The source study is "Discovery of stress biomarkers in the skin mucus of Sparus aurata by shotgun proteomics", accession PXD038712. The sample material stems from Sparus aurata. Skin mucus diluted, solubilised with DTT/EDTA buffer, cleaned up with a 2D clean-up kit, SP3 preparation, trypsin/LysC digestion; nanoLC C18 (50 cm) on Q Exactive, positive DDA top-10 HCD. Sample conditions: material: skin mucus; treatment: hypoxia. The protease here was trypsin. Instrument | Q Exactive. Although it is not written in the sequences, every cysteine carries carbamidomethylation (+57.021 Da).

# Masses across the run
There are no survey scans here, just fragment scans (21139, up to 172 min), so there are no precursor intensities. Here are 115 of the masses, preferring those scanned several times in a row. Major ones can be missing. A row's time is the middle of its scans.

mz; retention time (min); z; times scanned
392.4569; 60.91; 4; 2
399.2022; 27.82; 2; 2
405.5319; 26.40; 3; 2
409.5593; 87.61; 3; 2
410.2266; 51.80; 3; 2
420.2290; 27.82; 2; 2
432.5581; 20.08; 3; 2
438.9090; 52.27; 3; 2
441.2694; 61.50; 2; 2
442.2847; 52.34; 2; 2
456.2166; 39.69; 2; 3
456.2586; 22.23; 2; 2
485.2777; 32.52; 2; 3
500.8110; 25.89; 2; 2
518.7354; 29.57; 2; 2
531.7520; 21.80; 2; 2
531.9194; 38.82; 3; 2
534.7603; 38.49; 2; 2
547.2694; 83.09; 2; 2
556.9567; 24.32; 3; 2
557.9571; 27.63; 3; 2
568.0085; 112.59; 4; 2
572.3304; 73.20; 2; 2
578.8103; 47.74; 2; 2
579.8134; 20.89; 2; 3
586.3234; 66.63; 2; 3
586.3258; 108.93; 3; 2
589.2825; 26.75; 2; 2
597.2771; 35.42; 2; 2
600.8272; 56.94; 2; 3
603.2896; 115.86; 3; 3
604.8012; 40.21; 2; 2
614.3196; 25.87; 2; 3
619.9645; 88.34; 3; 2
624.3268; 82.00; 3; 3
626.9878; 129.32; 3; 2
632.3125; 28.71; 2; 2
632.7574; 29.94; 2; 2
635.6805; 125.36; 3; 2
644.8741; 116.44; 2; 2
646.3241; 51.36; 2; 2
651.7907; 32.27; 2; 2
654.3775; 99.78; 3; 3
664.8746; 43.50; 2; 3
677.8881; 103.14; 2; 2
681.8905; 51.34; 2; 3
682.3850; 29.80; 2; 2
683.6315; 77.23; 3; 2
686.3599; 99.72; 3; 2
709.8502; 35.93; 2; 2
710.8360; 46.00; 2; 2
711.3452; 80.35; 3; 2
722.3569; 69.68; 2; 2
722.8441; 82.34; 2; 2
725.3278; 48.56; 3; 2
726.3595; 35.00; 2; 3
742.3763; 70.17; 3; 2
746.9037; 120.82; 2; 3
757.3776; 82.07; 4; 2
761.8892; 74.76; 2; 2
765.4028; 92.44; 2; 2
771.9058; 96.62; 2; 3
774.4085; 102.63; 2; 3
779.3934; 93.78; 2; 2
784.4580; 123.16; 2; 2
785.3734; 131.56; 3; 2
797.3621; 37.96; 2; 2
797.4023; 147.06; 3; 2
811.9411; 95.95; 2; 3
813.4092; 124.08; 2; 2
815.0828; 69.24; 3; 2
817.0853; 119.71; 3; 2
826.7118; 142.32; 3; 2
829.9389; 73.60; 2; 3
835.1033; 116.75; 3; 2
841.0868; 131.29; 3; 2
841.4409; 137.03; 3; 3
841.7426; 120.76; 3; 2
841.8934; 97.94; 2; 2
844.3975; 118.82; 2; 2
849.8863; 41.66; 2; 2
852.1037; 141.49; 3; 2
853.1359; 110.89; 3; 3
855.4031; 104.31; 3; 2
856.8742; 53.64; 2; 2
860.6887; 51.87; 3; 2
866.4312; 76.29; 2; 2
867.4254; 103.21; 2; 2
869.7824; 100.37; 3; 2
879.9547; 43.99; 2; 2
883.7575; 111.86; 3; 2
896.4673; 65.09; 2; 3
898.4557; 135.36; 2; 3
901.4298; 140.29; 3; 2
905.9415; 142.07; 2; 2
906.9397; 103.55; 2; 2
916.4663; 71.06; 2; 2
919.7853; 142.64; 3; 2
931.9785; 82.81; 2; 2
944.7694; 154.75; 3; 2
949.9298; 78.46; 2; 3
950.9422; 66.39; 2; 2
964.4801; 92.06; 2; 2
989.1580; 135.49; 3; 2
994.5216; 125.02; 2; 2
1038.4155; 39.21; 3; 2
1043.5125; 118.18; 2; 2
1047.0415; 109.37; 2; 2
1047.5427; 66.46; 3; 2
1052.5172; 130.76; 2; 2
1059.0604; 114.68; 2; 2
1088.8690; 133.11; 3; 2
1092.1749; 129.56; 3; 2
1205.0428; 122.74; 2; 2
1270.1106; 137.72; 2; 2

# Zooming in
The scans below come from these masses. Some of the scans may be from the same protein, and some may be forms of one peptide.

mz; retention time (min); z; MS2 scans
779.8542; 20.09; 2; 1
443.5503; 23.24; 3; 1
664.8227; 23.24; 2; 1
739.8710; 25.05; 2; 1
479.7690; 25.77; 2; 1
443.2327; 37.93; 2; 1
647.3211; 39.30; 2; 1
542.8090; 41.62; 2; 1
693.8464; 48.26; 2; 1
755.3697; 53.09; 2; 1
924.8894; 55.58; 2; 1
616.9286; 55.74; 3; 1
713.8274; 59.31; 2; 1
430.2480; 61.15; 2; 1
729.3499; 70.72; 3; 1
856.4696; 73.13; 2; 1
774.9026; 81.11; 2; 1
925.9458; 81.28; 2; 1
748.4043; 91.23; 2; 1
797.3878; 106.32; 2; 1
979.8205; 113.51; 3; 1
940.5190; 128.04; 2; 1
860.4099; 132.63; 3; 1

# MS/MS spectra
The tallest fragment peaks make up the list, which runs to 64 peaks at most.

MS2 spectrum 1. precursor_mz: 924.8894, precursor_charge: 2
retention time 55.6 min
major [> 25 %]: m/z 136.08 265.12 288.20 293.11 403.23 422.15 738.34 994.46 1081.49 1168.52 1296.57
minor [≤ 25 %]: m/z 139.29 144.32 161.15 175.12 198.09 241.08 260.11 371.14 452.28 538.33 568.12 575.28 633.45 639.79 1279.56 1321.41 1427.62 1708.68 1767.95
Peptide: YEEMQSSAGQYGDDLR
Match probability: 0.99
Source protein: Keratin 4 (LOC115583917, A0A671XAX9) (or a close relative)
Annotation:
  175.12 y1+
  288.20 y2+
  403.23 y3+
  575.28 y5+
  738.34 y6+
  994.46 y9+
  1081.49 y10+
  1168.52 y11+
  1296.57 y12+
  1427.62 y13+
  293.11 b2+
  422.15 b3+
  1279.56 y12-NH3+
  639.79 y12-H2O++
  265.12 a2+
  260.11 int MQ
  136.08 immonium Y

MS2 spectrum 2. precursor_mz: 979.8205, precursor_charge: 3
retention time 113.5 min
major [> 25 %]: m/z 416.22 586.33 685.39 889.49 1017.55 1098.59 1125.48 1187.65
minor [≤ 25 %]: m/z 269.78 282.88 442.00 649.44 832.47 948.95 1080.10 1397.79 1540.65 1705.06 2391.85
Peptide: GSSGESGPPGPSGAP[Oxidation]GTSGPLGLQGFVGLP[Oxidation]GAR
Match probability: 0.35
Could also be: something else (0.65)
Source protein: Collagen, type I, alpha 2 (COL1A2, A0A671TPX8), if the peptide is right
Annotation:
  416.22 y4+
  586.33 y6+
  685.39 y7+
  832.47 y8+
  889.49 y9+
  1017.55 y10+
  1187.65 y12+
  1397.79 y14+
  1125.48 b14+
  1540.65 b19+

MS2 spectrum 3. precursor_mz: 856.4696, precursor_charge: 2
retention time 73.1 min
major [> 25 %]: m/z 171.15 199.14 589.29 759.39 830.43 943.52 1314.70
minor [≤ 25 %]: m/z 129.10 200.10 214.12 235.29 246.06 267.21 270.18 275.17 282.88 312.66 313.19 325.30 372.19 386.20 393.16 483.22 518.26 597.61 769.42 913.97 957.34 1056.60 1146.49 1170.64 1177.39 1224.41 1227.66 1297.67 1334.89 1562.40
Peptide: VVAQSGNIIAGIANEQK
Match probability: 0.99
Source protein: GMP synthase [glutamine-hydrolyzing] (GMPS, A0A671YAN0)
Annotation:
  275.17 y2+
  518.26 y4+
  589.29 y5+
  759.39 y7+
  830.43 y8+
  943.52 y9+
  1056.60 y10+
  1170.64 y11+
  1227.66 y12+
  1314.70 y13+
  199.14 b2+
  270.18 b3+
  769.42 b8+
  129.10 y1-H2O+
  386.20 y3-H2O+
  1297.67 y13-NH3+
  171.15 a2+
  200.10 int AQ
  313.19 int AGIA
  372.19 int SGNI

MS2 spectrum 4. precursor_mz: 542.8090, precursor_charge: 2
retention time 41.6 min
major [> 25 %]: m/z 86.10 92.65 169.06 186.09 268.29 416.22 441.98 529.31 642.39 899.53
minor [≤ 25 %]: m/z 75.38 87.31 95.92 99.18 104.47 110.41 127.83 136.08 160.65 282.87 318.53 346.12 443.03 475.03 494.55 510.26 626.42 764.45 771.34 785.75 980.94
Peptide: GQGTVLLSGPR
Match probability: 0.90
Source protein: Ribosomal protein L18 (RPL18, A0A671XAA5)
Annotation:
  416.22 y4+
  529.31 y5+
  642.39 y6+
  899.53 y9+
  186.09 b2+
  169.06 b2-NH3+
  86.10 immonium L/I

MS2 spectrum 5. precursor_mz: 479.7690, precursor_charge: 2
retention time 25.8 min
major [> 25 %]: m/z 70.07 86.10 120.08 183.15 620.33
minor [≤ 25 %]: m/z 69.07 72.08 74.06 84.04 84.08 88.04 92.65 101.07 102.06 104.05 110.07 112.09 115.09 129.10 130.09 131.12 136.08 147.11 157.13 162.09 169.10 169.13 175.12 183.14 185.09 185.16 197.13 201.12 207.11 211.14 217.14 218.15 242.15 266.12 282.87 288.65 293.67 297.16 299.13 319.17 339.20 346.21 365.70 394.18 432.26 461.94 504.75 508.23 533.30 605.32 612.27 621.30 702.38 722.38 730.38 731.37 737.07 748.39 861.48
Peptide: PLQSTLSGR
Match probability: 0.99
Source protein: Calpain 9 (CAPN9, A0A671TLG5)
Annotation:
  175.12 y1+
  319.17 y3+
  432.26 y4+
  533.30 y5+
  620.33 y6+
  748.39 y7+
  861.48 y8+
  211.14 b2+
  339.20 b3+
  730.38 y7-H2O+
  731.37 y7-NH3+
  365.70 y7-H2O++
  183.15 a2+
  201.12 int LS
  242.15 int LQ
  70.07 immonium P
  74.06 immonium T
  84.04 immonium Q-NH3
  86.10 immonium L/I
  101.07 immonium Q
  112.09 immonium R-NH3

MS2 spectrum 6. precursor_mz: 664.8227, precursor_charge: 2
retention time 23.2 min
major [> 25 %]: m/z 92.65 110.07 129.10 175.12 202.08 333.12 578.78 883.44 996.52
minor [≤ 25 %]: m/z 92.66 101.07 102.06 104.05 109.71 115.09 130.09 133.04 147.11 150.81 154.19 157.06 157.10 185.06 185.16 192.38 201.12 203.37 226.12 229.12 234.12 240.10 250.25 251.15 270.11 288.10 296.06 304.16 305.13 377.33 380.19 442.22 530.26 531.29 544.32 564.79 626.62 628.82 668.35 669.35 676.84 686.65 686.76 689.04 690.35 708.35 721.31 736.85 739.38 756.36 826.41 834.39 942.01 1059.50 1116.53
Peptide: SNMLGSAHEVQR
Match probability: 0.99
Source protein: Spectrin alpha chain, non-erythrocytic 1 (SPTAN1, A0A671Y1M2)
Annotation:
  175.12 y1+
  531.29 y4+
  668.35 y5+
  739.38 y6+
  826.41 y7+
  883.44 y8+
  442.22 y8++
  996.52 y9+
  202.08 b2+
  333.12 b3+
  185.06 b2-NH3+
  305.13 a3+
  101.07 immonium Q
  102.06 immonium E
  104.05 immonium M
  110.07 immonium H

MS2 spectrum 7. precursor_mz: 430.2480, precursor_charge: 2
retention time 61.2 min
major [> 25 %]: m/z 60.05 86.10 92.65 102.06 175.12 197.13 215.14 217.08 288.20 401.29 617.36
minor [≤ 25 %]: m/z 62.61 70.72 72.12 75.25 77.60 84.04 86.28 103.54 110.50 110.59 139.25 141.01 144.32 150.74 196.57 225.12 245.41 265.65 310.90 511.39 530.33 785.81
Peptide: ELSELLR
Match probability: 0.90
Source protein: Protein S100-G-like (LOC115566665, A0A671W8K6)
Annotation:
  175.12 y1+
  288.20 y2+
  401.29 y3+
  530.33 y4+
  617.36 y5+
  225.12 b2-H2O+
  102.06 a1+
  215.14 a2+
  217.08 int SE
  60.05 immonium S
  84.04 immonium E-H2O
  86.10 immonium L/I

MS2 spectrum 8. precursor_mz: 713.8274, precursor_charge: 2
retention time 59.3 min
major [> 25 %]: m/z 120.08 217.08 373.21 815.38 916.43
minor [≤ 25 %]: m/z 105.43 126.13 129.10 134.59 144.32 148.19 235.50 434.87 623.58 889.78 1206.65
Peptide: TDFFTGGEAGAPEK
Match probability: 0.90
Source protein: Nuclear migration protein nudC (NUDC, A0A671UTP3)
Annotation:
  373.21 y3+
  815.38 y9+
  916.43 y10+
  217.08 b2+
  129.10 y1-H2O+
  120.08 immonium F

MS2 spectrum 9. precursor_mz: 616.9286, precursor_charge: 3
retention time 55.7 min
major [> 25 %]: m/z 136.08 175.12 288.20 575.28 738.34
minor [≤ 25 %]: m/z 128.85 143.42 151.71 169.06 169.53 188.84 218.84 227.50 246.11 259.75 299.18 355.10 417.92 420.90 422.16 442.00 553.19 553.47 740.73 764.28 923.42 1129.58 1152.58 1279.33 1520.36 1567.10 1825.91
The same neutral mass as scan 1, in a different charge state and at about the same time. The peaks in common include that scan's b3+, y1+, y2+, y5+ and y6+.
Peptide: YEEMQSSAGQYGDDLR
Match probability: 0.90
Source protein: Keratin 4 (LOC115583917, A0A671XAX9) (or a close relative)
Annotation:
  175.12 y1+
  288.20 y2+
  575.28 y5+
  738.34 y6+
  923.42 y8+
  422.16 b3+
  553.19 b4+
  246.11 int SSA
  136.08 immonium Y

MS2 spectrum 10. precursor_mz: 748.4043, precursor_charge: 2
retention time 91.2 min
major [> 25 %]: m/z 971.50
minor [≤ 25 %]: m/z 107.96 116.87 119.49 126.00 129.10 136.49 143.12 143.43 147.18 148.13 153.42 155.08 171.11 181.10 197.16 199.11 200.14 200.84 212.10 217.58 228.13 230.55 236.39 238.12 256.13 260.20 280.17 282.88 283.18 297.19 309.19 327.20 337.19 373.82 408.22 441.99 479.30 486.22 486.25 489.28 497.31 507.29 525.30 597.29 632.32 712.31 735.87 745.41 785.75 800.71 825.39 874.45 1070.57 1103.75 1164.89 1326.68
Peptide: GLGPTVPELGAEDLK
Match probability: 0.99
Source protein: Isochorismatase domain containing 2 (ISOC2, A0A671WEM9)
Annotation:
  260.20 y2+
  632.32 y6+
  745.41 y7+
  874.45 y8+
  971.50 y9+
  486.25 y9++
  1070.57 y10+
  171.11 b2+
  228.13 b3+
  525.30 b6+
  129.10 y1-H2O+
  408.22 b5-H2O+
  507.29 b6-H2O+
  143.12 a2+
  200.14 a3+
  497.31 a6+
  155.08 int GP
  181.10 int PT-H2O
  199.11 int PT
  238.12 int GPT-H2O
  256.13 int GPT
  597.29 int PELGAE

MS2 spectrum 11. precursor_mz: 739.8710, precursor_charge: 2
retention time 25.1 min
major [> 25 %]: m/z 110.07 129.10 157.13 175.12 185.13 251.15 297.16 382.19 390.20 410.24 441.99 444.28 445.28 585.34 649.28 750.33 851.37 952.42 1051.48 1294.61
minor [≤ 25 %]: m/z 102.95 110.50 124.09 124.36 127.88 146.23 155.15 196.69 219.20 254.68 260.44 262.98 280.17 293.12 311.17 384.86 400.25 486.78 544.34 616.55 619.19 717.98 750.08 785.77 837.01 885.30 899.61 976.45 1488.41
Peptide: IAGSVVTTTSGDNEK
Match probability: 0.99
Source protein: Kallikrein-15-like (LOC115589334, A0A671VXU5)
Annotation:
  390.20 y3+
  649.28 y6+
  750.33 y7+
  851.37 y8+
  952.42 y9+
  1051.48 y10+
  1294.61 y13+
  185.13 b2+
  129.10 y1-H2O+
  311.17 b4-H2O+
  410.24 b5-H2O+
  157.13 a2+

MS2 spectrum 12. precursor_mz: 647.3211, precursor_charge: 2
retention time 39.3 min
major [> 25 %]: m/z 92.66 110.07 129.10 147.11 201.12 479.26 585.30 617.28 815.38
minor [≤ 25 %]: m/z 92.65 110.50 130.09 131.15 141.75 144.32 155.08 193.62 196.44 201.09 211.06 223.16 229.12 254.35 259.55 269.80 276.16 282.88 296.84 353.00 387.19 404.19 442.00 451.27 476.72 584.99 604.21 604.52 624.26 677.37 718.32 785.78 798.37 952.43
Peptide: DLLHPTPDEEK
Match probability: 0.98
Source protein: 40S ribosomal protein S27 (rps27.2, A0A671WDT8)
Annotation:
  147.11 y1+
  276.16 y2+
  617.28 y5+
  718.32 y6+
  815.38 y7+
  952.43 y8+
  476.72 y8++
  229.12 b2+
  479.26 b4+
  677.37 b6+
  129.10 y1-H2O+
  130.09 y1-NH3+
  387.19 y3-H2O+
  201.12 a2+
  451.27 a4+
  110.07 immonium H

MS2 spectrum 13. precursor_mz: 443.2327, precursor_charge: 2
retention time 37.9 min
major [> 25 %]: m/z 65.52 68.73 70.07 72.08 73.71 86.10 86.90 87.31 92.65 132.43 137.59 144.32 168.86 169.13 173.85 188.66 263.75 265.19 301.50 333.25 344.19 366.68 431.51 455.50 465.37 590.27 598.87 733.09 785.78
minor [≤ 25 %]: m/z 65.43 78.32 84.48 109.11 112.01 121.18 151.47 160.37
Peptide: VPVNWDR
Match probability: 0.60
Could also be: something else (0.40)
Source protein: Lymphocyte cytosolic protein 1 (L-plastin) (LCP1, A0A671TQQ4), if the peptide is right
Annotation:
  590.27 y4+
  169.13 a2+
  70.07 immonium P
  72.08 immonium V

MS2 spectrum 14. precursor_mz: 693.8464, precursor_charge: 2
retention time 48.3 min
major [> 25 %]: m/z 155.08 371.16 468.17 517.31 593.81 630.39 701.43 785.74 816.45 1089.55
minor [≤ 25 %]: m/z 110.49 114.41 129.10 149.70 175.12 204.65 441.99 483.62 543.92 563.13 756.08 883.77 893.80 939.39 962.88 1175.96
Peptide: AEPGSEDAILQTR
Match probability: 0.99
Source protein: Ubiquitin-like-conjugating enzyme ATG3 (ATG3, A0A671TY98)
Annotation:
  175.12 y1+
  517.31 y4+
  630.39 y5+
  701.43 y6+
  816.45 y7+
  1089.55 y10+
  593.81 y11++
  155.08 int PG
  371.16 int EPGS

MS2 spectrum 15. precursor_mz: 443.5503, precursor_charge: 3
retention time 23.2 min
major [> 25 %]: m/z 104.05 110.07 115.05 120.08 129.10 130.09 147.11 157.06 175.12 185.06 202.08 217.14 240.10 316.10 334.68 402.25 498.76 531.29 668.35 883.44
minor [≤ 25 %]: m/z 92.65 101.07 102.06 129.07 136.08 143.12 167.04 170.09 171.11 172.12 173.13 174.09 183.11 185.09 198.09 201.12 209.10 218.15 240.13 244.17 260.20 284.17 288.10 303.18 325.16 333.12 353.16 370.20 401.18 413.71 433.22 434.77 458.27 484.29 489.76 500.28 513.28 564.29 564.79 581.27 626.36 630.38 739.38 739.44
The same neutral mass as scan 6, in a different charge state and at about the same time. Shared peaks include scan 6's b2+, b3+, y1+, y4+, y5+, y6+ and y8+.
Peptide: SNMLGSAHEVQR
Match probability: 0.99
Source protein: Spectrin alpha chain, non-erythrocytic 1 (SPTAN1, A0A671Y1M2)
Annotation:
  175.12 y1+
  303.18 y2+
  402.25 y3+
  531.29 y4+
  668.35 y5+
  334.68 y5++
  739.38 y6+
  370.20 y6++
  413.71 y7++
  883.44 y8+
  498.76 y9++
  564.29 y10++
  202.08 b2+
  333.12 b3+
  513.28 y4-H2O+
  433.22 y8-H2O++
  489.76 y9-H2O++
  185.06 b2-NH3+
  316.10 b3-NH3+
  174.09 a2+
  143.12 int LG-CO
  171.11 int LG
  209.10 int AH
  353.16 int GSAH
  101.07 immonium Q
  102.06 immonium E
  104.05 immonium M
  110.07 immonium H

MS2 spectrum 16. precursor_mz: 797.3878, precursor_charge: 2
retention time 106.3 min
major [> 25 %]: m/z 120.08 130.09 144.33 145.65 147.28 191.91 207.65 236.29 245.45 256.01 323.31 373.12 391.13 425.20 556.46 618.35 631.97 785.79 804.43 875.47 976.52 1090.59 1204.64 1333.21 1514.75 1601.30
Peptide: CTELNTAWSSLVGR
Match probability: 0.90
Source protein: Spectrin alpha chain, non-erythrocytic 1 (SPTAN1, A0A671Y1M2)
Annotation:
  618.35 y6+
  804.43 y7+
  875.47 y8+
  976.52 y9+
  391.13 b3+
  373.12 b3-H2O+

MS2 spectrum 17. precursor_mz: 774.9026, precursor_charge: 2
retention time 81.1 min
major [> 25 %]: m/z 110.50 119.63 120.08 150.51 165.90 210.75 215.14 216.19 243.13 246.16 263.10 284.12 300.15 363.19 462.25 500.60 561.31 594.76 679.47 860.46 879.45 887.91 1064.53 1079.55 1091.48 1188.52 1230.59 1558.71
Peptide: IEELGQGFNVVSEK
Match probability: 0.90
Source protein: Complement component C7 (c7a, A0A671V8N2)
Annotation:
  363.19 y3+
  462.25 y4+
  879.45 y8+
  1064.53 y10+
  243.13 b2+
  215.14 a2+
  300.15 int ELG
  120.08 immonium F

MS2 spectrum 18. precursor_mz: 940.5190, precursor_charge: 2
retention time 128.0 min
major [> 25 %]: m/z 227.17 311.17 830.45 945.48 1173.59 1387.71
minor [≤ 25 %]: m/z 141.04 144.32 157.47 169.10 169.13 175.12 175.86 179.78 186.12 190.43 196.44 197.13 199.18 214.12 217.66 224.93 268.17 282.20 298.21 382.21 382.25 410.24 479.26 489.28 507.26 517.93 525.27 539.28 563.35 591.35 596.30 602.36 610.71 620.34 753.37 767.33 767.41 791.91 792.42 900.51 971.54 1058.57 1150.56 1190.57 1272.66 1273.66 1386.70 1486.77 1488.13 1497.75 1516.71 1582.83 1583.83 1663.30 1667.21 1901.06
Peptide: LFLDLLDREYLSAGVR
Match probability: 0.90
Source protein: Actin filament-associated protein 1 (AFAP1, A0A671XL44)
Annotation:
  175.12 y1+
  489.28 b4+
  602.36 b5+
  830.45 b7+

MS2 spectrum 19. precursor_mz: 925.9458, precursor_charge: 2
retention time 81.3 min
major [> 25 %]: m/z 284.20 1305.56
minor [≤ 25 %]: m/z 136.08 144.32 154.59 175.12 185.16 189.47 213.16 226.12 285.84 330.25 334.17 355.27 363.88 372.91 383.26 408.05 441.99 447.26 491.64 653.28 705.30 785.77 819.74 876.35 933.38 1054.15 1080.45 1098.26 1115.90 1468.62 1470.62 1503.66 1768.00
Peptide: VIAVYPQFGGNPCSGER
Match probability: 0.99
Source protein: Complement component C7 (c7a, A0A671V8N2)
Annotation:
  175.12 y1+
  705.30 y6+
  876.35 y8+
  933.38 y9+
  1080.45 y10+
  1305.56 y12+
  653.28 y12++
  1468.62 y13+
  213.16 b2+
  284.20 b3+
  383.26 b4+
  185.16 a2+
  355.27 a4+
  226.12 int PQ
  334.17 int AVY
  447.26 int IAVY
  136.08 immonium Y

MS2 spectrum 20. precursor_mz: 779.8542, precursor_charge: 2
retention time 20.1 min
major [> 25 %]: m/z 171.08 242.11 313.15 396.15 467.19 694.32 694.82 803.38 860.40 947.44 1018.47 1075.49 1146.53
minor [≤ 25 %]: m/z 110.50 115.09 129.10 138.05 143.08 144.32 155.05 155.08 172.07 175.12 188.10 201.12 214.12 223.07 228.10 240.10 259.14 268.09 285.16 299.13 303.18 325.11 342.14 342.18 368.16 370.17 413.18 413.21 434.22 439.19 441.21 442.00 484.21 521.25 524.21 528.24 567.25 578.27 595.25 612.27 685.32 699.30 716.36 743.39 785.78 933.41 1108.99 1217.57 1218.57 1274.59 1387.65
Peptide: not identified

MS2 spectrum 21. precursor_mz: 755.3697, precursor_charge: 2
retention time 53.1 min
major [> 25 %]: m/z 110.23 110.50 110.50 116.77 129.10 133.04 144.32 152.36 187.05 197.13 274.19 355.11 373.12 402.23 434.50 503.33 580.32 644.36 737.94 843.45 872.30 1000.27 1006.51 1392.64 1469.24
Peptide: ETCIYAQPESIAK
Match probability: 0.90
Source protein: Collagen, type I, alpha 2 (COL1A2, A0A671TPX8)
Annotation:
  644.36 y6+
  843.45 y8+
  1006.51 y9+
  129.10 y1-H2O+
  373.12 b3-H2O+
  133.04 immonium C(cam)

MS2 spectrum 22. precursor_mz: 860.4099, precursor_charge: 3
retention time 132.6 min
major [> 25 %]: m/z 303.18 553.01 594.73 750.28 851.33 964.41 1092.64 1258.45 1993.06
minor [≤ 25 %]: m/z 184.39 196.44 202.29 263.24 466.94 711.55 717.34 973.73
Peptide: LVSASTDNIVSQWDVLTGDCDQR
Match probability: 0.60
Could also be: something else (0.40)
Source protein: Retinoblastoma-binding protein 5 (RBBP5, A0A671XZT9), if the peptide is right
Annotation:
  303.18 y2+
  750.28 y6+
  851.33 y7+
  964.41 y8+

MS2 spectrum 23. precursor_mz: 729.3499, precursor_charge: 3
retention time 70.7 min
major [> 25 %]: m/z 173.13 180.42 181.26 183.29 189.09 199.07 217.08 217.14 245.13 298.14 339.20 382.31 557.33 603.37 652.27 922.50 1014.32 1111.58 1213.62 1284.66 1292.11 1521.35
Peptide: DTVENSQQAYQDAFNISKK
Match probability: 0.60
Could also be: something else (0.40)
Source protein: Tyrosine 3-monooxygenase/tryptophan 5-monooxygenase activation protein beta (YWHAB, A0A671UQC4), if the peptide is right
Annotation:
  922.50 y8+
  1213.62 y10+
  1284.66 y11+
  217.08 b2+
  199.07 b2-H2O+
  298.14 b3-H2O+
  189.09 a2+

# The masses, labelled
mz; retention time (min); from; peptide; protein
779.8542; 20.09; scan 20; not assigned; -
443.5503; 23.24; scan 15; SNMLGSAHEVQR; SPTAN1
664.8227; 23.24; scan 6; SNMLGSAHEVQR; SPTAN1
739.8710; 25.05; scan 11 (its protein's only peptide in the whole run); IAGSVVTTTSGDNEK; Kallikrein-15-like (A0A671VXU5) (rests on one peptide)
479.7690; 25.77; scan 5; PLQSTLSGR; CAPN9
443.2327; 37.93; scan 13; VPVNWDR (uncertain); LCP1, if the peptide is right
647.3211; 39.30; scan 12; DLLHPTPDEEK; rps27.2
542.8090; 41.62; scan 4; GQGTVLLSGPR; RPL18
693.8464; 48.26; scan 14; AEPGSEDAILQTR; ATG3
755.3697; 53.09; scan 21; ETCIYAQPESIAK; COL1A2
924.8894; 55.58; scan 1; YEEMQSSAGQYGDDLR; Keratin 4 (A0A671XAX9) (or a close relative)
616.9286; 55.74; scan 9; YEEMQSSAGQYGDDLR; Keratin 4 (A0A671XAX9) (or a close relative)
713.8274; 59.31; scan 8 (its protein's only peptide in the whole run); TDFFTGGEAGAPEK; NUDC (rests on one peptide)
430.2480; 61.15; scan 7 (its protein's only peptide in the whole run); ELSELLR; Protein S100-G-like (A0A671W8K6) (rests on one peptide)
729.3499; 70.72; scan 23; DTVENSQQAYQDAFNISKK (uncertain); YWHAB, if the peptide is right
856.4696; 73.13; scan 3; VVAQSGNIIAGIANEQK; GMPS
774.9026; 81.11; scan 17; IEELGQGFNVVSEK; c7a
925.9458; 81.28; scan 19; VIAVYPQFGGNPCSGER; c7a
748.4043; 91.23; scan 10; GLGPTVPELGAEDLK; ISOC2
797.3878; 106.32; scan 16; CTELNTAWSSLVGR; SPTAN1
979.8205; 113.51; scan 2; GSSGESGPPGPSGAP[Oxidation]GTSGPLGLQGFVGLP[Oxidation]GAR (only a guess); COL1A2, if the peptide is right
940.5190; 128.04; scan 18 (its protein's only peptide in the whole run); LFLDLLDREYLSAGVR; AFAP1 (rests on one peptide)
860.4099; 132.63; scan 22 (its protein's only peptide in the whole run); LVSASTDNIVSQWDVLTGDCDQR (uncertain); RBBP5, if the peptide is right (rests on one peptide)

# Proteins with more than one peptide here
- Scans 6, 15 and 16: 2 peptides of Spectrin alpha chain, non-erythrocytic 1 (SPTAN1, A0A671Y1M2). These scans cover residues 1209-1220 and 1297-1310 of its 2481 residues.
- Scans 17 and 19: 2 peptides of Complement component C7 (c7a, A0A671V8N2). These scans cover residues 36-52 and 121-134 of its 826 residues.